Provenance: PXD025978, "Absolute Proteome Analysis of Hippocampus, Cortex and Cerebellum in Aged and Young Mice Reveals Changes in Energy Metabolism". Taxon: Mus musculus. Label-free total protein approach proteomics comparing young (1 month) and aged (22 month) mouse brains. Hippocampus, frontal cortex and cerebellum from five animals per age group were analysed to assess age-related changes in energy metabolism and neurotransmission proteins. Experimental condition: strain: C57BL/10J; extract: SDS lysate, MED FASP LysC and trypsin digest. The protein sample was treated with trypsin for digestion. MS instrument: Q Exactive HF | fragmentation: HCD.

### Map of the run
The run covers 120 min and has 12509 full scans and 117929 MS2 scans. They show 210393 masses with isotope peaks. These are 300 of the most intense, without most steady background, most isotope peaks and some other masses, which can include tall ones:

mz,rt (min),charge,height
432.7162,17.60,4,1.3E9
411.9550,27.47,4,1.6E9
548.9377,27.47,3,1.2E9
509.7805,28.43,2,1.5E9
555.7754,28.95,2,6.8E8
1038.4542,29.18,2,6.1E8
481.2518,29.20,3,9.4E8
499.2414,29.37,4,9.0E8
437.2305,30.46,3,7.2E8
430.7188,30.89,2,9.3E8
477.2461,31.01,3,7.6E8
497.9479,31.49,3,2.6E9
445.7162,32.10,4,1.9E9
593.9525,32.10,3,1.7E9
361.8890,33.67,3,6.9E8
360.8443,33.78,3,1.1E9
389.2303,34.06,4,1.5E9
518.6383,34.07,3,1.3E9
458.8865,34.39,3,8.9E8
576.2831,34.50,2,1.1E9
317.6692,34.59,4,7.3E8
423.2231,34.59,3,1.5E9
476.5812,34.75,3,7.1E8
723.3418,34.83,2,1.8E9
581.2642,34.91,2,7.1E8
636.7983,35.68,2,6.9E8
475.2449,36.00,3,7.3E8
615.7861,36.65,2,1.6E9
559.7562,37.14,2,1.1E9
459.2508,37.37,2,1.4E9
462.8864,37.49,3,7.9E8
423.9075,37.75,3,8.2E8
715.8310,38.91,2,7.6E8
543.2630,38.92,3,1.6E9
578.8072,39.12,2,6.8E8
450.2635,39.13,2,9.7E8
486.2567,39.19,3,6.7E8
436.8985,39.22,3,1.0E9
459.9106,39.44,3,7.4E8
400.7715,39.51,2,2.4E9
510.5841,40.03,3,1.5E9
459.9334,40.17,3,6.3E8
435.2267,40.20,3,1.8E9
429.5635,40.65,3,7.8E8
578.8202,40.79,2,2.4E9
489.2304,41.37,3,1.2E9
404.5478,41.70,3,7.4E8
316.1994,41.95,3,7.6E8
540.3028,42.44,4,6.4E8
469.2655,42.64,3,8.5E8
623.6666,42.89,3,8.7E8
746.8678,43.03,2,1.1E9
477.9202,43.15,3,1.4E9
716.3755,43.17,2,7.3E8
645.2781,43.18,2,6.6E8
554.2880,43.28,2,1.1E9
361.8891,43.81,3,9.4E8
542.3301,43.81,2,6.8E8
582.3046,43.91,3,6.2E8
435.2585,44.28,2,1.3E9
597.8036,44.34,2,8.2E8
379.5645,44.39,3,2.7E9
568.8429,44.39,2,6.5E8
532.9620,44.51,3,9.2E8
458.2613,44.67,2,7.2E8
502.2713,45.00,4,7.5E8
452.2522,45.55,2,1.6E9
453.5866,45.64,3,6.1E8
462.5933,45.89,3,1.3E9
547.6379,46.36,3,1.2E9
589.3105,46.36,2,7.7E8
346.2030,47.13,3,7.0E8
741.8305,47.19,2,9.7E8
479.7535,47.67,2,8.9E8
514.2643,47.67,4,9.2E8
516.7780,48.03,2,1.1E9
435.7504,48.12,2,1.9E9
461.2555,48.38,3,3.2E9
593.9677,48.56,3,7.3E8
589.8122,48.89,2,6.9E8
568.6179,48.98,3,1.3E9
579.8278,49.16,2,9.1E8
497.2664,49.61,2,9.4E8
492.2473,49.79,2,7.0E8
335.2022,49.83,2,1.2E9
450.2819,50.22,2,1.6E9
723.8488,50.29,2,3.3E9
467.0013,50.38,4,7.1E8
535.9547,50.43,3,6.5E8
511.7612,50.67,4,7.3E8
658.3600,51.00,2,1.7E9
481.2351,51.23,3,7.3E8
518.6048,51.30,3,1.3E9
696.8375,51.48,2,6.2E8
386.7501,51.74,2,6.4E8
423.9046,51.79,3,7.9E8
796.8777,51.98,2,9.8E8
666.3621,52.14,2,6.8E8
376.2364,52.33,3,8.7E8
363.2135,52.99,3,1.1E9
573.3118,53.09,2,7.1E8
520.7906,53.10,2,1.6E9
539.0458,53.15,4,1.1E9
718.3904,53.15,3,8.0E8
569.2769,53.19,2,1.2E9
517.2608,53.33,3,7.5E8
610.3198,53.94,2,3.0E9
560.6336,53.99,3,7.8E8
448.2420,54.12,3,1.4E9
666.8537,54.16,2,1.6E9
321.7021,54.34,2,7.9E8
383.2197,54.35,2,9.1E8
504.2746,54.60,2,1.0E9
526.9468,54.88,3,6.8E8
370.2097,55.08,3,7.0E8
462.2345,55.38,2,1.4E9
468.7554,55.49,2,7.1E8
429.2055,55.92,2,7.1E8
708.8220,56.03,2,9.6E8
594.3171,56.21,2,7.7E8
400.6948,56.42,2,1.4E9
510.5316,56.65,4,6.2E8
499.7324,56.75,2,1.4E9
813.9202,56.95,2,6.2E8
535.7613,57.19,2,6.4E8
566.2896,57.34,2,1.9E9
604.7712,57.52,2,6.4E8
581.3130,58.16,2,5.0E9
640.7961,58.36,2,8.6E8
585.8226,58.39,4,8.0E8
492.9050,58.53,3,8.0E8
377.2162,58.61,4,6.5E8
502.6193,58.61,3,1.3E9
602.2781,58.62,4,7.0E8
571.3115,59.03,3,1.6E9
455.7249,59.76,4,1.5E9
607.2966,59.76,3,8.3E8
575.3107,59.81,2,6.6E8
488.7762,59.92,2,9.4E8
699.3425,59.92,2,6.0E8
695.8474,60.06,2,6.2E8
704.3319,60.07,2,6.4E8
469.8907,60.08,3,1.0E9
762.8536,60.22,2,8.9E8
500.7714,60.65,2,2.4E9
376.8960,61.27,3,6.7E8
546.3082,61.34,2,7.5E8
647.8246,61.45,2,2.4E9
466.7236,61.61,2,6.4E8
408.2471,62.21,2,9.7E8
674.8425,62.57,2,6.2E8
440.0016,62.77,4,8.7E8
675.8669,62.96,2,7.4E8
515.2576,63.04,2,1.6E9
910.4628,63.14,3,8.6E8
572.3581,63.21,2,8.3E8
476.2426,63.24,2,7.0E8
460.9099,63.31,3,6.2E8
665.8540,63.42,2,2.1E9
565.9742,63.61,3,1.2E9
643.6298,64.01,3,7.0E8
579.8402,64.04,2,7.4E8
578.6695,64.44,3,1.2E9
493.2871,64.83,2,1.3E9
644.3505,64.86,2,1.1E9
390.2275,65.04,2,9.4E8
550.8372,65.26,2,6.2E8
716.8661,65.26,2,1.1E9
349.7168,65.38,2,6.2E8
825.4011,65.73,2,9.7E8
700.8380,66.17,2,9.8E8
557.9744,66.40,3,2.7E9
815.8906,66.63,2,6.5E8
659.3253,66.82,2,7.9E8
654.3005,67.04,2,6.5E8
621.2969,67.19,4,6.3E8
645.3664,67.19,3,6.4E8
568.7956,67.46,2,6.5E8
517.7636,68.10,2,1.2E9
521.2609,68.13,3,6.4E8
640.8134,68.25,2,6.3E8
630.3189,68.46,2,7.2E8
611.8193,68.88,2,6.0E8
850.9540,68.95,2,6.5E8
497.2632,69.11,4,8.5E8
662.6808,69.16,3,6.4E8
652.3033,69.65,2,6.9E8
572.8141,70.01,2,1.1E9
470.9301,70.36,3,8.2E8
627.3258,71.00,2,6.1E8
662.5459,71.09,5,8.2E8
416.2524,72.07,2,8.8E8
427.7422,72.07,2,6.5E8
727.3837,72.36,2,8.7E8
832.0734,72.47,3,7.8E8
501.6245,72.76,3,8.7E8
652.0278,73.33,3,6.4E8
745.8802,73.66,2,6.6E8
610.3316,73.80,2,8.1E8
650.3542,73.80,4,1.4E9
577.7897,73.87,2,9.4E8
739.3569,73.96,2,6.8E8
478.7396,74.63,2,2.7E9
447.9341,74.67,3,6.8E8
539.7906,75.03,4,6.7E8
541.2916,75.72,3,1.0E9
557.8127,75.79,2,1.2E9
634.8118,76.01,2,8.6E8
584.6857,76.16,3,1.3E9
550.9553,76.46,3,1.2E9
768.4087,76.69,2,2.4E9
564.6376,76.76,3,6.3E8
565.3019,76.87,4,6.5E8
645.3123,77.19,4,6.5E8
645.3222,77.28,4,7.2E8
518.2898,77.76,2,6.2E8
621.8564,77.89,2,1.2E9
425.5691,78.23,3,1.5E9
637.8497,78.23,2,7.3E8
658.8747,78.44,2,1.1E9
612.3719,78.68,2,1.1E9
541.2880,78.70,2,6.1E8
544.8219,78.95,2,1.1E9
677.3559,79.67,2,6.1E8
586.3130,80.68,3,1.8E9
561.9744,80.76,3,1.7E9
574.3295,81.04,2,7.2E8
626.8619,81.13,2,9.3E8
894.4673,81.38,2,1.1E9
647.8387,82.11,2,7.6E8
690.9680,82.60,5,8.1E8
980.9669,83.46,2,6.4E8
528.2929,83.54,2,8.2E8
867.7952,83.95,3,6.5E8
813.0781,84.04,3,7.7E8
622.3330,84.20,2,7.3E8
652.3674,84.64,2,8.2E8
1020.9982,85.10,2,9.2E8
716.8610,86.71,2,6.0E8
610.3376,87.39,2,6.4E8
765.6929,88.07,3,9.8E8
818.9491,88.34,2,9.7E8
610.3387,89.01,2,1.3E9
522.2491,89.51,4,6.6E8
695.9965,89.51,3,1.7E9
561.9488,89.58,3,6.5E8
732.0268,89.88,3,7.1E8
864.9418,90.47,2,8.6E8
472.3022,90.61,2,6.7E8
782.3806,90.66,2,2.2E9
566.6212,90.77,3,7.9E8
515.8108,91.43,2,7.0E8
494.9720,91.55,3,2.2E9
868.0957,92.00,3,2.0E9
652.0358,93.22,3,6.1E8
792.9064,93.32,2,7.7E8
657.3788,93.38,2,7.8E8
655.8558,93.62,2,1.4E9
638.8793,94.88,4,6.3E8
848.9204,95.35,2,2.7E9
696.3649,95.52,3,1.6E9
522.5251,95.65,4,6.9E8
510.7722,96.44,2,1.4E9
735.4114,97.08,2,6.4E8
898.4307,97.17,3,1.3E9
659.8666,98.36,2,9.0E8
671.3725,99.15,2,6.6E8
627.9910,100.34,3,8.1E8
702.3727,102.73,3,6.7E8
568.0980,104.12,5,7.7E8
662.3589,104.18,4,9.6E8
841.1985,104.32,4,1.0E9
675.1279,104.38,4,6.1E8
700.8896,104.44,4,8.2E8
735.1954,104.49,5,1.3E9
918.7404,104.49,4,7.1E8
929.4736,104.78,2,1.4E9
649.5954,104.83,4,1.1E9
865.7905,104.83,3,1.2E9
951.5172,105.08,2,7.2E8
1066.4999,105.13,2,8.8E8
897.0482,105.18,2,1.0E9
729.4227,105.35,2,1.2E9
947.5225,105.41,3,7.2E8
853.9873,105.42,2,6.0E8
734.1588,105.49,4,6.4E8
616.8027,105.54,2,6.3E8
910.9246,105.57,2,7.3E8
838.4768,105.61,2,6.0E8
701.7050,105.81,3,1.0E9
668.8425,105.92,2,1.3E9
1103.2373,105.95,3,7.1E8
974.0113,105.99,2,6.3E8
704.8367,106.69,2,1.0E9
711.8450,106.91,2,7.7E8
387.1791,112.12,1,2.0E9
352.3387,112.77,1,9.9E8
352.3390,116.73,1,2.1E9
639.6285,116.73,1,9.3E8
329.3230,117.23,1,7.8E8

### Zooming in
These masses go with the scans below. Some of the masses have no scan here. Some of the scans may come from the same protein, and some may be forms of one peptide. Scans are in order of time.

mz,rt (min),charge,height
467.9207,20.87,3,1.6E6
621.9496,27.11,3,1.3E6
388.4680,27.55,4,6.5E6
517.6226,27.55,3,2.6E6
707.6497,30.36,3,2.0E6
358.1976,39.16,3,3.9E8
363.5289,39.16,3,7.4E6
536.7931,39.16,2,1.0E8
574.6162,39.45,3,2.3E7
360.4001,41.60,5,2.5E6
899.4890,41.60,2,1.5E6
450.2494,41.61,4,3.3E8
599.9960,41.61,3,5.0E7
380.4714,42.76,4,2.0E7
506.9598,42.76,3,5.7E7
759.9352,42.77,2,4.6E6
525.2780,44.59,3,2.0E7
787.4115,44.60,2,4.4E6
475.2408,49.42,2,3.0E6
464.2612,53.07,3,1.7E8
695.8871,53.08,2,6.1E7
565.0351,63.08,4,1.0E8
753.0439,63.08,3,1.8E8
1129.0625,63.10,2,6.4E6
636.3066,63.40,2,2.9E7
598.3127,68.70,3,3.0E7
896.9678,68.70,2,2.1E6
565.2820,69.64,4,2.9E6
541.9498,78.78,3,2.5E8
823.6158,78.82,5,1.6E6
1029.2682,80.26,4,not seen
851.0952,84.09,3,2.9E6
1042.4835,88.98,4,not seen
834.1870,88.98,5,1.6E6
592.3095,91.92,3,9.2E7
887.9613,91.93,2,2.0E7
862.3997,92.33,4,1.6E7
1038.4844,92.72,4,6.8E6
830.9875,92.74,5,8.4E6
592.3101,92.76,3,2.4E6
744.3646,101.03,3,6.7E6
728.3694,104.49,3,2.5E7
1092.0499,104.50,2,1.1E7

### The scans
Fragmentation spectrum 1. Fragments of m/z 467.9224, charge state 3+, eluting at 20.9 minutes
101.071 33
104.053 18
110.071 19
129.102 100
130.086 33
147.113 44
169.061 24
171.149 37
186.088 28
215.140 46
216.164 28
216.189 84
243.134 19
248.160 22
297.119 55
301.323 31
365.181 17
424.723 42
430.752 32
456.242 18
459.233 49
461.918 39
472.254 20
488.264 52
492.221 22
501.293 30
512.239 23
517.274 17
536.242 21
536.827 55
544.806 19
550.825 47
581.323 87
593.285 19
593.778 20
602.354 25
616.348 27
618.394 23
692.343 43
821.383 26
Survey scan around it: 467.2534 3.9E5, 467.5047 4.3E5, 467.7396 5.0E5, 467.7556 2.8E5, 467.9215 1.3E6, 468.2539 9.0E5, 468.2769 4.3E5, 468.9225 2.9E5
Possible identities:
1) QGQIDNQTRITK (90%)
What each peak is:
101.07  a1
129.10  y1-H2O
130.09  y1-NH3
147.11  y1
169.06  b2-NH3
186.09  b2
248.16  y2
297.12  b3-NH3
430.75  y7²⁺
461.92  parent-H2O³⁺
488.26  y8²⁺
544.81  y9²⁺
618.39  y5

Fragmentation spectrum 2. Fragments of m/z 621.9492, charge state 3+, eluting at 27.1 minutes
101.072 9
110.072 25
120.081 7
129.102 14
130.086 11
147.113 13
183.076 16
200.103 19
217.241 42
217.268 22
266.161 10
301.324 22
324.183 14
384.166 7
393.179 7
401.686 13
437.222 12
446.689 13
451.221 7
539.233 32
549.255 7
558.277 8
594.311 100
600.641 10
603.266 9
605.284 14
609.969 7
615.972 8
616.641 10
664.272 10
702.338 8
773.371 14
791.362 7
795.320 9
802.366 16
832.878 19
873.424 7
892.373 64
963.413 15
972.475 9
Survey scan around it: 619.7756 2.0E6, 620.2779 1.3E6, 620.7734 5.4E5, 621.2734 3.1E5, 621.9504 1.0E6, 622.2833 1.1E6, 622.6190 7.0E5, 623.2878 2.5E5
Possible identities:
1) AQSCRQQVAPMDDETGK (99%)
What each peak is:
101.07  immonium Q
129.10  y1-H2O
130.09  y1-NH3
147.11  y1
183.08  b2-NH3
200.10  b2
393.18  b7-NH3²⁺
401.69  b7²⁺
446.69  y8²⁺
451.22  b8²⁺
549.26  y5
664.27  y6
795.32  y7
802.37  b7
832.88  y15²⁺
892.37  y8
963.41  y9
972.48  b9

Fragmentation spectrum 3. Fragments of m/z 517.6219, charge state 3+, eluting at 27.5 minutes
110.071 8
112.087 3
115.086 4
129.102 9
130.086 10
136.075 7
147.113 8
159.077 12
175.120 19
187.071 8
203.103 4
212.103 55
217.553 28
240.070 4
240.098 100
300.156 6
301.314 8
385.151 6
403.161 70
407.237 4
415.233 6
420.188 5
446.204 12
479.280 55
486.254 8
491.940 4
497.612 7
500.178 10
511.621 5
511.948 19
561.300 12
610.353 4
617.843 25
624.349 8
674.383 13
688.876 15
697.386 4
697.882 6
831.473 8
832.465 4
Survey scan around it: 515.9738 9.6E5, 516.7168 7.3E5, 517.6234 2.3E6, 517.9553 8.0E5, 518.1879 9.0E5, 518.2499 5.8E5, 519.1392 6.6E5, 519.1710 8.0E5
Possible identities:
1) DALLSRRNALHER (90%)
What each peak is:
110.07  immonium H
112.09  immonium R-NH3
159.08  a2
175.12  y1
187.07  b2
300.16  b3
479.28  y12³⁺
511.62  parent-H2O³⁺
511.95  parent-NH3³⁺
561.30  y9-NH3²⁺
617.84  y10-NH3²⁺
624.35  b11²⁺
674.38  y11-NH3²⁺
688.88  b12²⁺

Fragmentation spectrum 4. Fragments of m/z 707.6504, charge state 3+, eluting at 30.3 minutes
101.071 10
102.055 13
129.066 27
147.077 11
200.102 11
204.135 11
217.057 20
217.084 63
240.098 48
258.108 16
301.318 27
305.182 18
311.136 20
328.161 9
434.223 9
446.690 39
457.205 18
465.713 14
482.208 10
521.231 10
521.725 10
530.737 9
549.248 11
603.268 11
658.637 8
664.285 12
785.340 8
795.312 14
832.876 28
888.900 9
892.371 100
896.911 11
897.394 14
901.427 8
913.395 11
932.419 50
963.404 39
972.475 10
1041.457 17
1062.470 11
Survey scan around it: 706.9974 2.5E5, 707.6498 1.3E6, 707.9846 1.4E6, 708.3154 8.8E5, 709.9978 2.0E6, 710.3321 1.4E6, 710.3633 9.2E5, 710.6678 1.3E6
Relative to scan 2, this peptide measures about 257.10 Da heavier. The peaks in common include scan 2's y5, y6, y7, y8, y8²⁺, y9 and y15²⁺. Moved by the same mass: scan 2's b2 to 457.21 (b4 here).
Possible identities:
1) EQAQSCRQQVAPMDDETGK (99%)
What each peak is:
101.07  immonium Q
102.06  a1
200.10  internal QA
204.14  y2
240.10  b2-H2O
258.11  b2
305.18  y3
311.14  b3-H2O
328.16  internal QAQ
434.22  y4
446.69  y8²⁺
457.21  b4
482.21  y9²⁺
521.23  b9-H2O²⁺
521.73  b9-NH3²⁺
549.25  y5
664.29  y6
785.34  b7-H2O
795.31  y7
832.88  y15²⁺
892.37  y8
896.91  y16²⁺
913.40  b8-H2O
932.42  y17²⁺
963.40  y9
1041.46  b9-H2O
1062.47  y10

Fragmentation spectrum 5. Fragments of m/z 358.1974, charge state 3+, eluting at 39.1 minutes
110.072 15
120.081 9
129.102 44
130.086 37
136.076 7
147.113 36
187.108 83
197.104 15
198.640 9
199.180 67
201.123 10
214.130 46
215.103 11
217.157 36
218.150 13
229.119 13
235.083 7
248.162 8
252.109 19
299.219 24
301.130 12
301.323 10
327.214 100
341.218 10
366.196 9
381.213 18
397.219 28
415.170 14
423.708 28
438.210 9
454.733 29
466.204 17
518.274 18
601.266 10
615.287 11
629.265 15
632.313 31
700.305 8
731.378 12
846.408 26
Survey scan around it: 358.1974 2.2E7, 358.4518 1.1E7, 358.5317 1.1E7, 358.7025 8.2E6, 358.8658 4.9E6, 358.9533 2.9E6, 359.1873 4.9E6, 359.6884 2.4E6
Possible identities:
1) LIDVNHYAK (99%)
What each peak is:
110.07  immonium H
129.10  y1-H2O
130.09  y1-NH3
136.08  immonium Y
147.11  y1
199.18  a2
201.12  y2-NH3
218.15  y2
366.20  y6²⁺
381.21  y3
415.17  internal NHY
423.71  y7²⁺
454.73  b8-H2O²⁺
466.20  internal DVNH
518.27  y4
615.29  y5-NH3
632.31  y5
731.38  y6
846.41  y7

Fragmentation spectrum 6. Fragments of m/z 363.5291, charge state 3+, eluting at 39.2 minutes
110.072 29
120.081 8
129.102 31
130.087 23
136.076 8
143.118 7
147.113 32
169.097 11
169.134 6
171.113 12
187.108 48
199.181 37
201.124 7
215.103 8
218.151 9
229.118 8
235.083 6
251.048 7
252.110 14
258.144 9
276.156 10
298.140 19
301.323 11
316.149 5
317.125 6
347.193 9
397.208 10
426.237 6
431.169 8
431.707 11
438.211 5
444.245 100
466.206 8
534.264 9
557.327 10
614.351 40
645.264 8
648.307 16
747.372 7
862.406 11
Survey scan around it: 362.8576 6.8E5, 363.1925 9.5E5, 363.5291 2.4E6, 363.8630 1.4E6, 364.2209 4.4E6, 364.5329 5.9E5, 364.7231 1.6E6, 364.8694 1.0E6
Compared with scan 5, this peptide measures about 16.00 Da heavier. Recurring here: that scan's y1 and y2. Moved by the same mass, divided by the ion's charge: that scan's y4 to 534.26, y5 to 648.31, y6 to 747.37, y7 to 862.41, y7²⁺ to 431.71.
Possible identities:
1) LIDVNH[+15.9949]YAK (50%)
2) anything else (50%)
What each peak is:
110.07  immonium H
129.10  y1-H2O
130.09  y1-NH3
136.08  immonium Y
147.11  y1
199.18  a2
201.12  y2-NH3
218.15  y2
316.15  y5-NH3²⁺
431.17  internal NH[+15.9949]Y
431.71  y7²⁺
534.26  y4
648.31  y5
747.37  y6
862.41  y7

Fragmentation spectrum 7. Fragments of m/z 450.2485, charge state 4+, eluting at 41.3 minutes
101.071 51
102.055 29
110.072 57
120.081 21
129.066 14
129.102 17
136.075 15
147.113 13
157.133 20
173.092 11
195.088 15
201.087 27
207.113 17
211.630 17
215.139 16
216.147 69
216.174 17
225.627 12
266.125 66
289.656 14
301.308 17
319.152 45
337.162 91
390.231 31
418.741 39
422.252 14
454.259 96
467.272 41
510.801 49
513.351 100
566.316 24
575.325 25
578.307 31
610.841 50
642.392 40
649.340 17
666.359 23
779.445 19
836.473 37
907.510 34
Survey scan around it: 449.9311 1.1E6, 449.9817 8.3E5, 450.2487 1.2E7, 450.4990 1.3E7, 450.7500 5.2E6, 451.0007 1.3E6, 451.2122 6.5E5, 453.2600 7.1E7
Possible identities:
1) HQALQAEIAGHEPRIK (99%)
What each peak is:
101.07  immonium Q
102.06  immonium E
110.07  immonium H
129.07  internal AG
129.10  y1-H2O
147.11  y1
173.09  internal AE-CO
195.09  internal GH
201.09  internal AE
225.63  b4²⁺
266.13  b2
289.66  b5²⁺
319.15  b3-H2O
337.16  b3
390.23  y6²⁺
418.74  y7²⁺
454.26  y8²⁺
510.80  y9²⁺
513.35  y4
566.32  y10-H2O²⁺
575.33  y10²⁺
578.31  b5
610.84  y11²⁺
642.39  y5
649.34  b6
666.36  y12-NH3²⁺
779.45  y6
836.47  y7
907.51  y8

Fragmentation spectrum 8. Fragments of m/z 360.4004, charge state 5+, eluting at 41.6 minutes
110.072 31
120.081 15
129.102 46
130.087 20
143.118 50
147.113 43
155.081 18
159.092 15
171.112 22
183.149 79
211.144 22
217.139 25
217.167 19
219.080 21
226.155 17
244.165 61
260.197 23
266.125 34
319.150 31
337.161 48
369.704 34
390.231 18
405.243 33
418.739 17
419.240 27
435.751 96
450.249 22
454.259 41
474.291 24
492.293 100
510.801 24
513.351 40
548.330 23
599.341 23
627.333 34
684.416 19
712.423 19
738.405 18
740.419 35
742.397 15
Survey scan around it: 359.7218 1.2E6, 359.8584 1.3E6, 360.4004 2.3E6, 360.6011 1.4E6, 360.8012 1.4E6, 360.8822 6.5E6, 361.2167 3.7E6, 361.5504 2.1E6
Same neutral mass as scan 7, in a different charge state and at about the same time. The peaks in common include scan 7's b2, b3, y1, y4, y6²⁺, y7²⁺, y8²⁺ and y9²⁺.
Possible identities:
1) HQALQAEIAGHEPRIK (99%)
What each peak is:
110.07  immonium H
129.10  y1-H2O
130.09  y1-NH3
147.11  y1
260.20  y2
266.13  b2
319.15  b3-H2O
337.16  b3
390.23  y6²⁺
418.74  y7²⁺
450.25  b4
454.26  y8²⁺
510.80  y9²⁺
513.35  y4

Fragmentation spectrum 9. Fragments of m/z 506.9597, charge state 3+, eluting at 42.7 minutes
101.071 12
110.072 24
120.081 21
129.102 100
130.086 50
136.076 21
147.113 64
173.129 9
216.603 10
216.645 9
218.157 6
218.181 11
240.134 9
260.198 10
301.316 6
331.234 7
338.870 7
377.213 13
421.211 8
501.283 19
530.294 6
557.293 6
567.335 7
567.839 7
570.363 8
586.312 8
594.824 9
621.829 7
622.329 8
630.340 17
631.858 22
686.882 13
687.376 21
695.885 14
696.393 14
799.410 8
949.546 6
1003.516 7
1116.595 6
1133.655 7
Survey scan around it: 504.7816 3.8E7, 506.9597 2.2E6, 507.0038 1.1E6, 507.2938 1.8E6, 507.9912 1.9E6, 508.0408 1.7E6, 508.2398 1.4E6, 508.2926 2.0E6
Possible identities:
1) KQEALVARYEALK (99%)
What each peak is:
101.07  immonium Q
120.08  b2-H2O²⁺
129.10  y1-H2O
130.09  y1-NH3
136.08  immonium Y
147.11  y1
240.13  b2-NH3
260.20  y2
331.23  y3
501.28  parent-NH3³⁺
530.29  b9²⁺
567.34  y10²⁺
567.84  y10²⁺ isotope
586.31  b10-NH3²⁺
594.82  b10²⁺
621.83  b11-NH3²⁺
622.33  b11-NH3²⁺ isotope
630.34  b11²⁺
631.86  y11²⁺
686.88  b12²⁺
687.38  y12-NH3²⁺
695.89  y12²⁺
696.39  y12²⁺ isotope
949.55  y8
1133.66  y10

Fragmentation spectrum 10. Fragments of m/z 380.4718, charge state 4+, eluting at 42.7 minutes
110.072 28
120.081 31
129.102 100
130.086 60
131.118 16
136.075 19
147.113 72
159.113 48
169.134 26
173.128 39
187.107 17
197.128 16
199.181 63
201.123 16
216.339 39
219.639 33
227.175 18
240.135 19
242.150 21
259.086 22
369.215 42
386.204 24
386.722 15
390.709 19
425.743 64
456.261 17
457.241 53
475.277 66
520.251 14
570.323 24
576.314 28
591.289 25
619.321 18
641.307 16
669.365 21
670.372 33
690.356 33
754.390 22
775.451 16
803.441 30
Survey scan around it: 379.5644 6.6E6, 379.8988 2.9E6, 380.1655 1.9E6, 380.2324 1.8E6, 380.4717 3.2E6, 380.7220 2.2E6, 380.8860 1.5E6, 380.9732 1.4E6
Possible identities:
1) KQEALVARYEALK (90%)
What each peak is:
120.08  b2-H2O²⁺
129.10  y1-H2O
130.09  y1-NH3
136.08  immonium Y
147.11  y1
240.14  b2-NH3
386.20  b3
425.74  y7²⁺
457.24  b4
475.28  y8²⁺
520.25  internal ARYE
570.32  b5

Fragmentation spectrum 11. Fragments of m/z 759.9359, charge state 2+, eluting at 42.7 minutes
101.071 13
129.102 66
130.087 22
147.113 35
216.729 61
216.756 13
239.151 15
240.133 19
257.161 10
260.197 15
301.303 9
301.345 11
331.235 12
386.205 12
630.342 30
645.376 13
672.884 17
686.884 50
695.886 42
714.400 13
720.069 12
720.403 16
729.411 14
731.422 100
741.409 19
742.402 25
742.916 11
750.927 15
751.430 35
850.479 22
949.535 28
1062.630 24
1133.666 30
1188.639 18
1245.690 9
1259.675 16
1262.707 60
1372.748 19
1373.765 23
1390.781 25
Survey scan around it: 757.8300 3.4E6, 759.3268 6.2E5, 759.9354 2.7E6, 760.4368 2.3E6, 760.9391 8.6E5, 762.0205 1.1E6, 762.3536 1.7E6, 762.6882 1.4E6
The same neutral mass as scan 9, in a different charge state and at about the same time. The peaks in common include that scan's b11²⁺, b12²⁺, y1, y2, y3, y10 and y12²⁺.
Possible identities:
1) KQEALVARYEALK (99%)
What each peak is:
101.07  immonium Q
129.10  y1-H2O
130.09  y1-NH3
147.11  y1
239.15  b2-H2O
240.13  b2-NH3
257.16  b2
260.20  y2
331.24  y3
386.21  b3
630.34  b11²⁺
686.88  b12²⁺
695.89  y12²⁺
750.93  parent-H2O²⁺
751.43  parent-NH3²⁺
850.48  y7
1062.63  y9
1133.67  y10
1188.64  b10
1245.69  y11-NH3
1259.68  b11
1262.71  y11
1372.75  b12
1390.78  y12

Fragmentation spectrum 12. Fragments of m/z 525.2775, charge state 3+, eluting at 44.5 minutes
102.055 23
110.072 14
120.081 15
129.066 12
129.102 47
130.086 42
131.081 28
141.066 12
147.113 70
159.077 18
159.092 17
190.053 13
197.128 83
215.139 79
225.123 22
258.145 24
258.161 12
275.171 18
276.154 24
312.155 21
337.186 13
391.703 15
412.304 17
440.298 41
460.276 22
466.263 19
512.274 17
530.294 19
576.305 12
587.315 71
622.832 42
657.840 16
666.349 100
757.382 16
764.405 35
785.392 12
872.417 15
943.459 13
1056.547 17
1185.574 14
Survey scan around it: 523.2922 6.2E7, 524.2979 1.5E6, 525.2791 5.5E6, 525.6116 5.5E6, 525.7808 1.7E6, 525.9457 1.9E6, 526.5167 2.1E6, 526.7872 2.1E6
Possible identities:
1) ELSANQSRIDALEK (99%)
What each peak is:
102.06  a1
129.10  y1-H2O
130.09  y1-NH3
131.08  internal SA-CO
141.07  internal SA-H2O
147.11  y1
159.08  internal SA
215.14  a2
225.12  b2-H2O
258.15  y2-H2O
276.15  y2
312.16  b3-H2O
460.28  y4
466.26  y8²⁺
530.29  y9²⁺
587.32  y10²⁺
622.83  y11²⁺
657.84  y12-NH3²⁺
666.35  y12²⁺
1185.57  b11

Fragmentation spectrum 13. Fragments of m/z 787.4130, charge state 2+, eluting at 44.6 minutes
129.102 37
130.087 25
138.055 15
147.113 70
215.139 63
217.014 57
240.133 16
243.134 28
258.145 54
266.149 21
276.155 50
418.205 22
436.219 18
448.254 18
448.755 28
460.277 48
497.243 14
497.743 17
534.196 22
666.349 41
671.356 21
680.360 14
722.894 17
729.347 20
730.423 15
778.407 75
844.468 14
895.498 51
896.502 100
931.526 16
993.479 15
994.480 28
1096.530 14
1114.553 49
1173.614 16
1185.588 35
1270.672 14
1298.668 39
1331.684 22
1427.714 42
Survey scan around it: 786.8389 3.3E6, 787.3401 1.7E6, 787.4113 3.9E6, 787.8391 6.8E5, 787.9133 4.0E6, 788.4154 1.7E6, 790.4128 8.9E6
Same neutral mass as scan 12, at another charge and at about the same time. Shared peaks include scan 12's b11, y1, y2, y4 and y12²⁺.
Possible identities:
1) ELSANQSRIDALEK (99%)
What each peak is:
129.10  y1-H2O
130.09  y1-NH3
147.11  y1
215.14  a2
243.13  b2
258.15  y2-H2O
276.16  y2
460.28  y4
666.35  y12²⁺
671.36  y6-NH3
722.89  y13²⁺
778.41  parent-H2O²⁺
931.53  y8
1096.53  b10-H2O
1114.55  b10
1173.61  y10
1185.59  b11
1270.67  a12
1298.67  b12
1331.68  y12
1427.71  b13

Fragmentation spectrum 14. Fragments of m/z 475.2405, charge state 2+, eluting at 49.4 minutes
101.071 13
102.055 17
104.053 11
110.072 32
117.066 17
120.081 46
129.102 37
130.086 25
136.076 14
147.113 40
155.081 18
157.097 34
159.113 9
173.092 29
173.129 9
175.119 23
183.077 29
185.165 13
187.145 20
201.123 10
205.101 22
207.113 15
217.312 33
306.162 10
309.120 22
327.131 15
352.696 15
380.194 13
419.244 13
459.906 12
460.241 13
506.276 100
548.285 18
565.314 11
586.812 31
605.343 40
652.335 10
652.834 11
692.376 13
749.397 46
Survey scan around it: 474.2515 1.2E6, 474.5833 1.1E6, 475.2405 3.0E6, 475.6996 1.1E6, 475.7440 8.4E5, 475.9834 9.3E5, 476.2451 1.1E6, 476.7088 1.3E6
Possible identities:
1) EAGSVSLRM (99%)
What each peak is:
102.06  a1
104.05  immonium M
173.09  a2
183.08  b2-H2O
306.16  y2
327.13  b4-H2O
419.24  y3
506.28  y4
605.34  y5
692.38  y6
749.40  y7

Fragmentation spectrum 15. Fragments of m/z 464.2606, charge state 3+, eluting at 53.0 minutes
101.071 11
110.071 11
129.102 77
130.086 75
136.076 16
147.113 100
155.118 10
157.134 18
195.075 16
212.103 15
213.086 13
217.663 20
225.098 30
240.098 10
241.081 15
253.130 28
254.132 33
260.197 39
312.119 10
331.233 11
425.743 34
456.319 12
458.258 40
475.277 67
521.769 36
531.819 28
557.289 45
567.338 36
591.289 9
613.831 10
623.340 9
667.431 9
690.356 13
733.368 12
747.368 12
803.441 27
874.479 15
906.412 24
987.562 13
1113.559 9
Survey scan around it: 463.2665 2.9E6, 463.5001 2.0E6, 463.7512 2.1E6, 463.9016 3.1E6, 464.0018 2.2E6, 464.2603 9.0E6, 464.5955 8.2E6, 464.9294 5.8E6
Compared with scan 11, this peptide measures about 128.10 Da lighter. The peaks in common include scan 11's y1, y2 and y3.
Possible identities:
1) QEALVARYEALK (99%)
What each peak is:
101.07  a1
129.10  y1-H2O
130.09  y1-NH3
136.08  immonium Y
147.11  y1
240.10  b2-H2O
241.08  b2-NH3
260.20  y2
312.12  b3-NH3
331.23  y3
425.74  y7²⁺
458.26  parent-H2O³⁺
475.28  y8²⁺
521.77  b9-H2O²⁺
531.82  y9²⁺
557.29  b10-H2O²⁺
567.34  y10²⁺
613.83  b11-H2O²⁺
623.34  y5
1113.56  b10-H2O

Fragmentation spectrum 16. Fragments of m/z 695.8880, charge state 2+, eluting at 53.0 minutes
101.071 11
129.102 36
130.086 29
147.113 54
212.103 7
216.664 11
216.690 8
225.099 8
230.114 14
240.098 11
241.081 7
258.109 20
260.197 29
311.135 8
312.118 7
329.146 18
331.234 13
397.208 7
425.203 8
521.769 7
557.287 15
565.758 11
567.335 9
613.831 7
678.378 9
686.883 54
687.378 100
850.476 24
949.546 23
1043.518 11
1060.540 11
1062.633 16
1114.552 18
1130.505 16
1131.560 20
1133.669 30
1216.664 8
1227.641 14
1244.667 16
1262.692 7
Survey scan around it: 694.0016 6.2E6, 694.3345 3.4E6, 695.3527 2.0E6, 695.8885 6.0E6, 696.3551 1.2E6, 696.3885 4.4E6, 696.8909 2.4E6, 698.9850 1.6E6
The same neutral mass as scan 15, at another charge and at about the same time. Recurring here: that scan's y1, y2, y3 and y10²⁺.
Possible identities:
1) QEALVARYEALK (99%)
What each peak is:
101.07  a1
129.10  y1-H2O
130.09  y1-NH3
147.11  y1
230.11  a2
240.10  b2-H2O
241.08  b2-NH3
258.11  b2
260.20  y2
311.14  b3-H2O
312.12  b3-NH3
329.15  b3
331.23  y3
425.20  b4-NH3
521.77  b9-H2O²⁺
557.29  b10-H2O²⁺
567.34  y10²⁺
613.83  b11-H2O²⁺
686.88  parent-H2O²⁺
687.38  parent-NH3²⁺
850.48  y7
949.55  y8
1043.52  b9-NH3
1060.54  b9
1062.63  y9
1114.55  b10-NH3
1133.67  y10
1216.66  a11
1227.64  b11-NH3
1244.67  b11

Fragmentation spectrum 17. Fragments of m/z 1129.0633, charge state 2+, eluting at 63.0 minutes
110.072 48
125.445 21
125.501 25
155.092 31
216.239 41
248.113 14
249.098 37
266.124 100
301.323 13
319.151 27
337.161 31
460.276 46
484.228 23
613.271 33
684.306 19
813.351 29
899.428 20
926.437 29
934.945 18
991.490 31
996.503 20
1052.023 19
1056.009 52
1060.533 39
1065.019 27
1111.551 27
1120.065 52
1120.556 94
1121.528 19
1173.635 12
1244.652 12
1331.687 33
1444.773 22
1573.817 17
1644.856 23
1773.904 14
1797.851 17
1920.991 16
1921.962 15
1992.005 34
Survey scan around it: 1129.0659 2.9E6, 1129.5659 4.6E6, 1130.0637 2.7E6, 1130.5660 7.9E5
Against scan 13, this peptide measures about 683.30 Da heavier. Shared peaks include that scan's y4 and y12. Moved by the same mass: scan 13's b2 to 926.44 (b8 here), b10 to 1797.85 (b16 here).
Possible identities:
1) HQAFEAELSANQSRIDALEK (99%)
What each peak is:
110.07  immonium H
248.11  b2-H2O
249.10  b2-NH3
266.12  b2
319.15  b3-H2O
337.16  b3
460.28  y4
484.23  b4
613.27  b5
684.31  b6
813.35  b7
899.43  b16²⁺
926.44  b8
934.95  b17²⁺
991.49  b18²⁺
996.50  y18²⁺
1052.02  y19-NH3²⁺
1056.01  b19²⁺
1060.53  y19²⁺
1120.07  parent-H2O²⁺
1120.56  parent-NH3²⁺
1244.65  y11
1331.69  y12
1444.77  y13
1573.82  y14
1644.86  y15
1773.90  y16
1797.85  b16
1992.01  y18

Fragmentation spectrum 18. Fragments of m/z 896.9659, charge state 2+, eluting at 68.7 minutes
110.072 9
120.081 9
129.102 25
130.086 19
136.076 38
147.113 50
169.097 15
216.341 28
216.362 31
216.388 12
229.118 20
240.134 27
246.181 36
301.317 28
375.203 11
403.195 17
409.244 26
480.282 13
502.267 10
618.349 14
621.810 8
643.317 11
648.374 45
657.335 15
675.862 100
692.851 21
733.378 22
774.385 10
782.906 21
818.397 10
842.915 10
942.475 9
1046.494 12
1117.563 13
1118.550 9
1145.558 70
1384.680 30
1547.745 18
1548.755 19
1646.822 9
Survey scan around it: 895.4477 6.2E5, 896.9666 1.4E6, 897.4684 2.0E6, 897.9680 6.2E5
Possible identities:
1) VEVN[+0.9840]DRQGFVPAAYVK (98%)
What each peak is:
120.08  immonium F
129.10  y1-H2O
130.09  y1-NH3
136.08  immonium Y
147.11  y1
169.10  internal PA
229.12  b2
240.13  internal PAA
246.18  y2
403.20  internal PAAY
409.24  y3
480.28  y4
502.27  internal PAAYV
618.35  y11²⁺
621.81  b11²⁺
648.37  y6
657.34  b12²⁺
675.86  y12²⁺
692.85  b13²⁺
733.38  y13²⁺
774.39  b14²⁺
782.91  y14²⁺
1046.49  b9
1117.56  a10
1145.56  b10
1384.68  b13
1547.75  b14
1548.76  b14 isotope
1646.82  b15

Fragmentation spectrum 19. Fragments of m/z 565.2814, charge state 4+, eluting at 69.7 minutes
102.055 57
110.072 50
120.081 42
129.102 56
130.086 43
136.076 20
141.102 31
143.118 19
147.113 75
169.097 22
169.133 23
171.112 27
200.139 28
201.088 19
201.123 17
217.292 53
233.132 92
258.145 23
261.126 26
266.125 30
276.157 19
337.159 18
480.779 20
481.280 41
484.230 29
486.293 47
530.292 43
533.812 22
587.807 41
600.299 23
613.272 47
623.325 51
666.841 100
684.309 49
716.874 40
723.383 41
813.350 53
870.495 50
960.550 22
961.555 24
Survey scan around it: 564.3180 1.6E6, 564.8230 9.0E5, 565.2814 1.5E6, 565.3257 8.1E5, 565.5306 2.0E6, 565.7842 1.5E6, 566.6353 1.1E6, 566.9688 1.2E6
Relative to scan 17, this peptide measures about 0.98 Da heavier. The peaks in common include scan 17's b2, b3, b4, b5, b6 and b7.
Possible identities:
1) HQAFEAELSAN[+0.9840]QSRIDALEK (98%)
What each peak is:
102.06  immonium E
110.07  immonium H
120.08  immonium F
129.10  y1-H2O
130.09  y1-NH3
147.11  y1
201.09  internal EA
201.12  internal LS
258.15  y2-H2O
266.13  b2
276.16  y2
337.16  b3
484.23  b4
530.29  y9²⁺
587.81  y10²⁺
613.27  b5
623.33  y11²⁺
666.84  y12²⁺
684.31  b6
723.38  y13²⁺
813.35  b7

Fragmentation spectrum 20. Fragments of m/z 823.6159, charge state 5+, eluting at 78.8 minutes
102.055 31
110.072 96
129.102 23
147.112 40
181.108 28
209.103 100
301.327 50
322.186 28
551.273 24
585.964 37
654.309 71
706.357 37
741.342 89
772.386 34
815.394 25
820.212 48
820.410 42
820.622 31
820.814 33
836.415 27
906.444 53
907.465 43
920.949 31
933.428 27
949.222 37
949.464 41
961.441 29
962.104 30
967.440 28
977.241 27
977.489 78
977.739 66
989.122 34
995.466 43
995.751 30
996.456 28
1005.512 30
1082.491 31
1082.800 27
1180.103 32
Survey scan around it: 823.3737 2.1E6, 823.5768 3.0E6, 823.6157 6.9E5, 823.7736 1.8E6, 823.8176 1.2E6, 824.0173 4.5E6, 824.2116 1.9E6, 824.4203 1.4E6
Possible identities:
1) HALLEADVAAHQDRIDGITIQARQFQDAGHFDAENIK (60%)
2) anything else (40%)
What each peak is:
102.06  immonium E
110.07  immonium H
129.10  y1-H2O
147.11  y1
181.11  a2
209.10  b2
322.19  b3
551.27  y10²⁺
585.96  b16³⁺
820.21  parent-NH3⁵⁺
820.41  parent-NH3⁵⁺ isotope
836.42  y7
1005.51  b19-NH3²⁺
1180.10  y21²⁺

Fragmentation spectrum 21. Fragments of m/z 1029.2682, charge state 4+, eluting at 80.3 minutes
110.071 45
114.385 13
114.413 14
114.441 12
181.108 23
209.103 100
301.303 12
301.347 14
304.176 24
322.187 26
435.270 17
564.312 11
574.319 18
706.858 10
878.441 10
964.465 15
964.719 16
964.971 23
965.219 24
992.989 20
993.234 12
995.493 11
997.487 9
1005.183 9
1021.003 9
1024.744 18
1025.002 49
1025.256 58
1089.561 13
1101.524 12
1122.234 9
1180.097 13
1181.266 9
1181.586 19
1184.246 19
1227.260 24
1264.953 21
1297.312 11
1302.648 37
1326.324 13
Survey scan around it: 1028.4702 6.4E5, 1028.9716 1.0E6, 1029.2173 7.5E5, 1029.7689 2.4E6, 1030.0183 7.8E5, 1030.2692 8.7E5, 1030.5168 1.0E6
Possible identities:
1) HALLEADVAAHQDRIDGITIQARQFQDAGHFDAENIK (90%)
What each peak is:
110.07  immonium H
181.11  a2
209.10  b2
304.18  b3-H2O
322.19  b3
435.27  b4
564.31  b5
574.32  y5
878.44  b16²⁺
1005.18  b27³⁺
1025.00  parent-NH3⁴⁺
1025.26  parent-NH3⁴⁺ isotope
1101.52  y10
1122.23  y30³⁺
1180.10  y21²⁺
1184.25  y32³⁺
1227.26  y33³⁺
1264.95  y34³⁺
1302.65  y35³⁺
1326.32  y36³⁺

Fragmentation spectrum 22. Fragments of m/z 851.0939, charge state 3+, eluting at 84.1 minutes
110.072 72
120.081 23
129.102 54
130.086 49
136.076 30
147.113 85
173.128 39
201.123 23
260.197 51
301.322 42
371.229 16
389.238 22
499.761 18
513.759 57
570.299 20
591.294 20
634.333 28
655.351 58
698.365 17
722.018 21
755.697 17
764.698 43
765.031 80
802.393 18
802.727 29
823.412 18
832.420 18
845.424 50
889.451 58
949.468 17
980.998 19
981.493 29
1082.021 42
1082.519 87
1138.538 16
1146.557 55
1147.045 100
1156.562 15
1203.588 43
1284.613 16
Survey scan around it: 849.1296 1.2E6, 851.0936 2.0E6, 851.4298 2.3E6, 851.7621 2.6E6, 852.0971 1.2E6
Possible identities:
1) RAQLADSFHLQQFFRDSDELK (99%)
What each peak is:
110.07  immonium H
120.08  immonium F
129.10  y1-H2O
130.09  y1-NH3
147.11  y1
260.20  y2
371.23  y3-H2O
389.24  y3
513.76  b9²⁺
570.30  b10²⁺
591.29  y5
634.33  b11²⁺
655.35  b6
698.37  b12²⁺
823.41  y13-NH3²⁺
845.42  b14²⁺
889.45  b8
981.00  b16²⁺
981.49  b16²⁺ isotope
1082.02  b18²⁺
1082.52  b18²⁺ isotope
1138.54  y9-H2O
1146.56  b19²⁺
1156.56  y9
1284.61  y10

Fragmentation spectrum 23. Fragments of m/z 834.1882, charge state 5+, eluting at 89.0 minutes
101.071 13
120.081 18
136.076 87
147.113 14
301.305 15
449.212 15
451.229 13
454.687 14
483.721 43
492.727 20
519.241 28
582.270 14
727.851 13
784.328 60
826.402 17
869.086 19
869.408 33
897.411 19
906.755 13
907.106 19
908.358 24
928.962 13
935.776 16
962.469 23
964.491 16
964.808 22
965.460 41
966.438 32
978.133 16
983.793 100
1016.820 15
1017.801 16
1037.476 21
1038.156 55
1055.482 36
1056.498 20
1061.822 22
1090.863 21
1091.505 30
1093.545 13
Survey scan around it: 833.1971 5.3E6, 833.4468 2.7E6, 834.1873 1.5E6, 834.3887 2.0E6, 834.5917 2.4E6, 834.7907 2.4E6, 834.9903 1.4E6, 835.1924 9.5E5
Possible identities:
1) HEALMSDLSAYGSSIQALREQAQSCRQQVAPM[+15.9949]DDETGK (90%)
What each peak is:
101.07  immonium Q
136.08  immonium Y
147.11  y1
449.21  b8²⁺
451.23  b4
454.69  y8²⁺
483.72  b9-H2O²⁺
492.73  b9²⁺
519.24  b10-H2O²⁺
582.27  b5
784.33  b7
826.40  y22³⁺
869.09  y23³⁺
897.41  b8
906.76  y24³⁺
908.36  y8
928.96  b18-H2O²⁺
935.78  y25³⁺
964.81  y26³⁺
966.44  b9-H2O
983.79  y27³⁺
1037.48  b10-H2O
1038.16  y28³⁺
1055.48  b10
1061.82  y29³⁺
1090.86  y30³⁺

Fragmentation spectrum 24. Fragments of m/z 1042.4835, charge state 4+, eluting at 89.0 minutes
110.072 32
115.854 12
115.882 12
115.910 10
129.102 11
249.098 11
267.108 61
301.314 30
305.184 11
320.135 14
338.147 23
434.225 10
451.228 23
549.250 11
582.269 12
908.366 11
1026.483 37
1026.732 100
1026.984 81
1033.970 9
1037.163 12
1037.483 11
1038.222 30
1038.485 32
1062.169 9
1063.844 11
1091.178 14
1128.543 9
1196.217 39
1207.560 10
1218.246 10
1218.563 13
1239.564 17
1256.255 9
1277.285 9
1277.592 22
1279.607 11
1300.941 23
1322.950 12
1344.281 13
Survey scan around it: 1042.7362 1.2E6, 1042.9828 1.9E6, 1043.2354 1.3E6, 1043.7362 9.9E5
Same neutral mass as scan 23, at another charge and at about the same time. The peaks in common include scan 23's b4, b5 and y8.
Possible identities:
1) HEALMSDLSAYGSSIQALREQAQSCRQQVAPM[+15.9949]DDETGK (90%)
What each peak is:
110.07  immonium H
129.10  y1-H2O
249.10  b2-H2O
267.11  b2
305.18  y3
320.14  b3-H2O
338.15  b3
434.23  y4
451.23  b4
549.25  y5
582.27  b5
908.37  y8
1026.48  parent-CH4SO⁴⁺
1026.73  parent-CH4SO⁴⁺ isotope
1026.98  parent-CH4SO⁴⁺ 2nd isotope
1037.48  b10-H2O
1038.22  parent-NH3⁴⁺
1128.54  y31³⁺
1218.56  b11
1239.56  y34³⁺
1277.29  y35³⁺
1300.94  y36³⁺

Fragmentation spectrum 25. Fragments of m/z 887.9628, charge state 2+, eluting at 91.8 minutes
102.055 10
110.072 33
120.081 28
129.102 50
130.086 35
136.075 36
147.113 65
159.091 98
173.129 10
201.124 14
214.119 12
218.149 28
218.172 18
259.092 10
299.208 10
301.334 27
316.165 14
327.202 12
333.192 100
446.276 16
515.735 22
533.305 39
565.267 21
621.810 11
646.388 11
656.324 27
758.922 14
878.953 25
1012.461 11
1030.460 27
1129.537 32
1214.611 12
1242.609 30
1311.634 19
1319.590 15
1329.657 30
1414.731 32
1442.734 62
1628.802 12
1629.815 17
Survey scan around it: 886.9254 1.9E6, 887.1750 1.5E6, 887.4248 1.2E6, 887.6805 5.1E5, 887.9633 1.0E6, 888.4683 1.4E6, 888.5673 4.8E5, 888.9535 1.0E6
Possible identities:
1) EEVAARMNEVISLWK (99%)
What each peak is:
102.06  a1
129.10  y1-H2O
130.09  y1-NH3
147.11  y1
159.09  immonium W
173.13  internal IS-CO
201.12  internal IS
259.09  b2
316.17  y2-NH3
333.19  y2
446.28  y3
515.74  b9²⁺
533.31  y4
565.27  b10²⁺
621.81  b11²⁺
646.39  y5
656.32  b6
758.92  y13²⁺
878.95  parent-H2O²⁺
1012.46  b9-H2O
1030.46  b9
1129.54  b10
1214.61  a11
1242.61  b11
1311.63  b12-H2O
1329.66  b12
1414.73  a13
1442.73  b13
1628.80  b14
1629.82  b14 isotope

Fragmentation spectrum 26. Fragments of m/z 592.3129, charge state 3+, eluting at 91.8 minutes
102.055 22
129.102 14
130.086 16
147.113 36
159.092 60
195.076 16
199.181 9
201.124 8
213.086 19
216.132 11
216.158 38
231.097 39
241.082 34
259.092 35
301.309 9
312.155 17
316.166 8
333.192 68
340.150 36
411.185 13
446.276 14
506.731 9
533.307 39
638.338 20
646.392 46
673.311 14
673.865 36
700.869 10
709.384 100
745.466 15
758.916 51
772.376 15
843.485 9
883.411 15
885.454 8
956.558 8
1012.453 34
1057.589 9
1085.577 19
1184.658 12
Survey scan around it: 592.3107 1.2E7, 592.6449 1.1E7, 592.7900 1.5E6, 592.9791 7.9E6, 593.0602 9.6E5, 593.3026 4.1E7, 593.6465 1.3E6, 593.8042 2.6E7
Same neutral mass as scan 25, in a different charge state and at about the same time. Recurring here: that scan's b2, y1, y2, y3, y4, y5 and y13²⁺.
Possible identities:
1) EEVAARMNEVISLWK (99%)
What each peak is:
102.06  a1
129.10  y1-H2O
130.09  y1-NH3
147.11  y1
159.09  immonium W
201.12  internal IS
231.10  a2
241.08  b2-H2O
259.09  b2
316.17  y2-NH3
333.19  y2
340.15  b3-H2O
411.19  b4-H2O
446.28  y3
506.73  b9-H2O²⁺
533.31  y4
646.39  y5
673.87  y11²⁺
700.87  y12-NH3²⁺
709.38  y12²⁺
745.47  y6
758.92  y13²⁺
883.41  b8-H2O
1012.45  b9-H2O

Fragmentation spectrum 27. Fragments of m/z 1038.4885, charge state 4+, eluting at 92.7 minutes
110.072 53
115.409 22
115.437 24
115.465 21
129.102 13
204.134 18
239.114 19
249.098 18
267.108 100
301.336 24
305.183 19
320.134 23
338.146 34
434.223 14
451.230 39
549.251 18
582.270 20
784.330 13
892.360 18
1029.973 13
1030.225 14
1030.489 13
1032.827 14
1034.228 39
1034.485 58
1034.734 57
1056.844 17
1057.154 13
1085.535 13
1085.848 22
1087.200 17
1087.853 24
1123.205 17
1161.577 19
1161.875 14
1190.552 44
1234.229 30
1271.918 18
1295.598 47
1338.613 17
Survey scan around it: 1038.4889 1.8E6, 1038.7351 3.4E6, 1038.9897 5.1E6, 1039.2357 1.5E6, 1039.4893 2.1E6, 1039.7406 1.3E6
Compared with scan 23, the neutral mass is about 15.98 Da lighter. The peaks in common include scan 23's b4, b5 and b7. Shifted by that mass, divided by the ion's charge: scan 23's y8 to 892.36, y28³⁺ to 1032.83.
Possible identities:
1) HEALMSDLSAYGSSIQALREQAQSCRQQVAPMDDETGK (90%)
What each peak is:
110.07  immonium H
129.10  y1-H2O
204.13  y2
239.11  a2
249.10  b2-H2O
267.11  b2
305.18  y3
320.13  b3-H2O
338.15  b3
434.22  y4
451.23  b4
549.25  y5
582.27  b5
784.33  b7
892.36  y8
1030.49  b28³⁺
1032.83  y28³⁺
1034.23  parent-NH3⁴⁺
1034.49  parent-NH3⁴⁺ isotope
1034.73  parent-NH3⁴⁺ 2nd isotope
1087.20  b30³⁺
1123.21  y31³⁺
1190.55  y11
1234.23  y34³⁺
1271.92  y35³⁺
1295.60  y36³⁺
1338.61  y37³⁺

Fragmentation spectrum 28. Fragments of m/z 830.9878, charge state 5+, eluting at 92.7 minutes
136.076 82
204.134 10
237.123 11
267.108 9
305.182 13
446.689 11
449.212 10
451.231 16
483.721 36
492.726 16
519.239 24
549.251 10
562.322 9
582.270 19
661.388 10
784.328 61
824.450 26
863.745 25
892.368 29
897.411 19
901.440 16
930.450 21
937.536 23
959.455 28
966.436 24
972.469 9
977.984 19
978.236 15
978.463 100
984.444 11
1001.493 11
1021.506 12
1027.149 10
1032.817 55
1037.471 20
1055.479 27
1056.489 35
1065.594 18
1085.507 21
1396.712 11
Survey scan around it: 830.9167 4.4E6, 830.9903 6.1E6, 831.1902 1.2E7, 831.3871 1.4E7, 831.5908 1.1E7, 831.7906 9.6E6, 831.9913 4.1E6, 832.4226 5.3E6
Same neutral mass as scan 27, in a different charge state and at about the same time. The peaks in common include scan 27's b4, b5, b7, y2, y3, y5, y8 and y28³⁺.
Possible identities:
1) HEALMSDLSAYGSSIQALREQAQSCRQQVAPMDDETGK (90%)
What each peak is:
136.08  immonium Y
204.13  y2
267.11  b2
305.18  y3
446.69  y8²⁺
449.21  b8²⁺
451.23  b4
483.72  b9-H2O²⁺
492.73  b9²⁺
519.24  b10-H2O²⁺
549.25  y5
582.27  b5
784.33  b7
863.75  y23³⁺
892.37  y8
897.41  b8
901.44  y24³⁺
930.45  y25³⁺
959.46  y26³⁺
966.44  b9-H2O
978.46  y27³⁺
984.44  b9
1032.82  y28³⁺
1037.47  b10-H2O
1055.48  b10
1056.49  y29³⁺
1085.51  y30³⁺
Looks chimeric with: YTDCLQLYVNSTLK, 2+, precursor 830.92. Ions: y5 562.32, y6 661.39, y7 824.45, y8 937.54, y9 1065.59, y12 1396.71

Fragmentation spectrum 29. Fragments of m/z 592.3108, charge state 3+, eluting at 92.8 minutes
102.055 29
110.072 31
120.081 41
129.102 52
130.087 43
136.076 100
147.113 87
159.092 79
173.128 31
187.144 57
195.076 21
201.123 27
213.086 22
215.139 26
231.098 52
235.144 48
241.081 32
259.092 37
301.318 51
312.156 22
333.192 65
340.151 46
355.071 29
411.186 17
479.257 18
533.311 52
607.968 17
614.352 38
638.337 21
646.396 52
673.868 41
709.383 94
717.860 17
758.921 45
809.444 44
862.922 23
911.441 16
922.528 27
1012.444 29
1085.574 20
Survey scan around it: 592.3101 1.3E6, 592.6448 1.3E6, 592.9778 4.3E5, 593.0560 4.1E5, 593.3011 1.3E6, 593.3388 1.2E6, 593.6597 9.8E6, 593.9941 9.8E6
Same neutral mass as scan 25, at another charge. Recurring here: that scan's b2, y1, y2, y4, y5 and y13²⁺.
Possible identities:
1) EEVAARMNEVISLWK (99%)
What each peak is:
102.06  a1
129.10  y1-H2O
130.09  y1-NH3
147.11  y1
159.09  immonium W
173.13  internal IS-CO
201.12  internal IS
231.10  a2
241.08  b2-H2O
259.09  b2
333.19  y2
340.15  b3-H2O
411.19  b4-H2O
533.31  y4
638.34  y10²⁺
646.40  y5
673.87  y11²⁺
709.38  y12²⁺
758.92  y13²⁺
1012.44  b9-H2O

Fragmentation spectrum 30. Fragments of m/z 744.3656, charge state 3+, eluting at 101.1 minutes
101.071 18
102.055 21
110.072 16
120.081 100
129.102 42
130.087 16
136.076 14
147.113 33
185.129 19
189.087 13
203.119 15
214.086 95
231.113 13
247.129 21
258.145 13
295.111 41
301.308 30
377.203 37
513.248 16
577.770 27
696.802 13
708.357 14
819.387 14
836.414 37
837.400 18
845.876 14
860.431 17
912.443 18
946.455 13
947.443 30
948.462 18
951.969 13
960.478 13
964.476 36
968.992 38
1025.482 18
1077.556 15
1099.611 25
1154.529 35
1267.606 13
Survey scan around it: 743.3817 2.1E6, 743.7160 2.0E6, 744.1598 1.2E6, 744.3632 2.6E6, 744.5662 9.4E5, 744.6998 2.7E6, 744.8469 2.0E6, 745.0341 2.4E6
Possible identities:
1) FM[+15.9949]LFREANELQQW[+31.9898]ITEK (90%)
What each peak is:
101.07  immonium Q
102.06  immonium E
120.08  immonium F
129.10  y1-H2O
130.09  y1-NH3
147.11  y1
231.11  b2-CH4SO
258.15  y2-H2O
295.11  b2
377.20  y3
513.25  b8²⁺
577.77  b9²⁺
708.36  y5
819.39  y6-NH3
836.41  y6
912.44  y14²⁺
946.46  y7-H2O
947.44  y7-NH3
960.48  y15-NH3²⁺
964.48  y7
968.99  y15²⁺
1025.48  b8
1077.56  y8
1154.53  b9
1267.61  b10

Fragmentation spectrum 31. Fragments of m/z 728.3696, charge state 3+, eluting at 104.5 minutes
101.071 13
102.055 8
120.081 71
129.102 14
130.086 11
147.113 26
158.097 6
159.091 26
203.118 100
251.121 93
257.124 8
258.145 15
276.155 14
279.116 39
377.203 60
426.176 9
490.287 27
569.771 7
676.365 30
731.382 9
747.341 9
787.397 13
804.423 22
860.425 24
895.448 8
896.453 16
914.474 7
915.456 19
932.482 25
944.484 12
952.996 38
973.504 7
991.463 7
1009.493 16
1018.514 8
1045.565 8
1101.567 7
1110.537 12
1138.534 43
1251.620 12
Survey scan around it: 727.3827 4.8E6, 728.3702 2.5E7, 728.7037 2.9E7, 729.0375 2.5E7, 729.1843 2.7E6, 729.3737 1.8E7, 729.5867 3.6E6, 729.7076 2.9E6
Possible identities:
1) FMLFREANELQQWITEK (99%)
What each peak is:
101.07  immonium Q
102.06  immonium E
120.08  immonium F
129.10  y1-H2O
130.09  y1-NH3
147.11  y1
159.09  immonium W
251.12  a2
257.12  internal QQ
258.15  y2-H2O
276.16  y2
279.12  b2
377.20  y3
490.29  y4
569.77  b9²⁺
676.37  y5
787.40  y6-NH3
804.42  y6
895.45  b7
896.45  y14²⁺
914.47  y7-H2O
915.46  y7-NH3
932.48  y7
944.48  y15-NH3²⁺
953.00  y15²⁺
1009.49  b8
1018.51  y16²⁺
1045.57  y8
1110.54  a9
1138.53  b9
1251.62  b10

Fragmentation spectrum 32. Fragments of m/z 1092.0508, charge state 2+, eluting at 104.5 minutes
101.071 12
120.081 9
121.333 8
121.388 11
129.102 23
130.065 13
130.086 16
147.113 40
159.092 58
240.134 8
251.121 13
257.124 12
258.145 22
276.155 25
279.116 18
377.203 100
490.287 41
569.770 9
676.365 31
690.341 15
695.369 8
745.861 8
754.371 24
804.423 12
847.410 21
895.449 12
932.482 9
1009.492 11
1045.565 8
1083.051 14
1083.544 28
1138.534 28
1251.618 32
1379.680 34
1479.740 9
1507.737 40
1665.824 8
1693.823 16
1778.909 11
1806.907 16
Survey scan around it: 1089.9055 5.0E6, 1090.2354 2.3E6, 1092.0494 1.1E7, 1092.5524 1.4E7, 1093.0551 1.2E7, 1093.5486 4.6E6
Same neutral mass as scan 31, in a different charge state and at about the same time. Shared peaks include scan 31's y1, y2, y3, y4, y5, y6, y7 and y8.
Possible identities:
1) FMLFREANELQQWITEK (99%)
What each peak is:
101.07  immonium Q
120.08  immonium F
129.10  y1-H2O
130.09  y1-NH3
147.11  y1
159.09  immonium W
251.12  a2
257.12  internal QQ
258.15  y2-H2O
276.16  y2
279.12  b2
377.20  y3
490.29  y4
569.77  b9²⁺
676.37  y5
690.34  b11²⁺
695.37  b5
745.86  b12-NH3²⁺
754.37  b12²⁺
804.42  y6
847.41  b13²⁺
895.45  b7
932.48  y7
1009.49  b8
1045.57  y8
1083.05  parent-H2O²⁺
1083.54  parent-NH3²⁺
1138.53  b9
1251.62  b10
1379.68  b11
1479.74  a12
1507.74  b12
1665.82  a13
1693.82  b13
1778.91  a14
1806.91  b14

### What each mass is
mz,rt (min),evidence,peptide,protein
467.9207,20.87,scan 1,QGQIDNQTRITK,Sptan1
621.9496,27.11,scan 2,AQSCRQQVAPMDDETGK,Sptan1
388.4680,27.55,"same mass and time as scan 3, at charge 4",DALLSRRNALHER,Sptan1
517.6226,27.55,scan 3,DALLSRRNALHER,Sptan1
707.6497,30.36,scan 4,EQAQSCRQQVAPMDDETGK,Sptan1
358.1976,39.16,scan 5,LIDVNHYAK,Sptan1
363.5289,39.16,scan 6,LIDVNH[+15.9949]YAK (uncertain),"Sptan1, if the peptide is right"
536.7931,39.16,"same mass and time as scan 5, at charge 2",LIDVNHYAK,Sptan1
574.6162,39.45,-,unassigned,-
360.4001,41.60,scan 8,HQALQAEIAGHEPRIK,Sptan1
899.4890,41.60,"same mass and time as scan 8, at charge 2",HQALQAEIAGHEPRIK,Sptan1
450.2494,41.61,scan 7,HQALQAEIAGHEPRIK,Sptan1
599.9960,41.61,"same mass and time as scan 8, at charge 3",HQALQAEIAGHEPRIK,Sptan1
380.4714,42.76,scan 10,KQEALVARYEALK,Sptan1
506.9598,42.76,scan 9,KQEALVARYEALK,Sptan1
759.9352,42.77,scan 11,KQEALVARYEALK,Sptan1
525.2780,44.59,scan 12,ELSANQSRIDALEK,Sptan1
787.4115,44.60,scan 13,ELSANQSRIDALEK,Sptan1
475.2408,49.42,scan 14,EAGSVSLRM,Sptan1
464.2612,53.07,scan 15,QEALVARYEALK,Sptan1
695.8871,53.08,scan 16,QEALVARYEALK,Sptan1
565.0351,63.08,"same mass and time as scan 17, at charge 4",HQAFEAELSANQSRIDALEK,Sptan1
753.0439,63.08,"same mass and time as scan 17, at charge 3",HQAFEAELSANQSRIDALEK,Sptan1
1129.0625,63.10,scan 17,HQAFEAELSANQSRIDALEK,Sptan1
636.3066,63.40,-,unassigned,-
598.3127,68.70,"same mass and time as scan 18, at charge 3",VEVN[+0.9840]DRQGFVPAAYVK,Sptan1
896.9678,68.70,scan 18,VEVN[+0.9840]DRQGFVPAAYVK,Sptan1
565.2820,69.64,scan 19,HQAFEAELSAN[+0.9840]QSRIDALEK,Sptan1
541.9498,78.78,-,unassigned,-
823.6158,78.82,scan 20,HALLEADVAAHQDRIDGITIQARQFQDAGHFDAENIK (uncertain),"Sptan1, if the peptide is right"
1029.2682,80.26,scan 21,HALLEADVAAHQDRIDGITIQARQFQDAGHFDAENIK,Sptan1
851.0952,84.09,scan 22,RAQLADSFHLQQFFRDSDELK,Sptan1
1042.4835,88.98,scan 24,HEALMSDLSAYGSSIQALREQAQSCRQQVAPM[+15.9949]DDETGK,Sptan1
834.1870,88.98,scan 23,HEALMSDLSAYGSSIQALREQAQSCRQQVAPM[+15.9949]DDETGK,Sptan1
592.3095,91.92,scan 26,EEVAARMNEVISLWK,Sptan1
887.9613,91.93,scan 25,EEVAARMNEVISLWK,Sptan1
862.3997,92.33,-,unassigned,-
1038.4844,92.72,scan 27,HEALMSDLSAYGSSIQALREQAQSCRQQVAPMDDETGK,Sptan1
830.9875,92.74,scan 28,HEALMSDLSAYGSSIQALREQAQSCRQQVAPMDDETGK,Sptan1
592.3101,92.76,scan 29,EEVAARMNEVISLWK,Sptan1
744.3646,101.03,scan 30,FM[+15.9949]LFREANELQQW[+31.9898]ITEK,Sptan1
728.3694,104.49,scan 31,FMLFREANELQQWITEK,Sptan1
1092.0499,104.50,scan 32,FMLFREANELQQWITEK,Sptan1

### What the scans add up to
- Scans 1, 2, 3, 4, 5, 7, 8, 9, 10, 11, 12, 13, 14, 15, 16, 17, 18, 19, 21, 22, 23, 24, 25, 26, 27, 28, 29, 30, 31 and 32: 17 peptides of Spectrin alpha chain, non-erythrocytic 1 (Sptan1, P16546). These scans cover residues 549-561, 566-586, 614-633, 638-661, 720-756, 758-770, 826-841, 932-969, 1007-1022, 1046-1066 and 1094-1110 of its 2472 residues. Scans 6 and 20 may belong here too.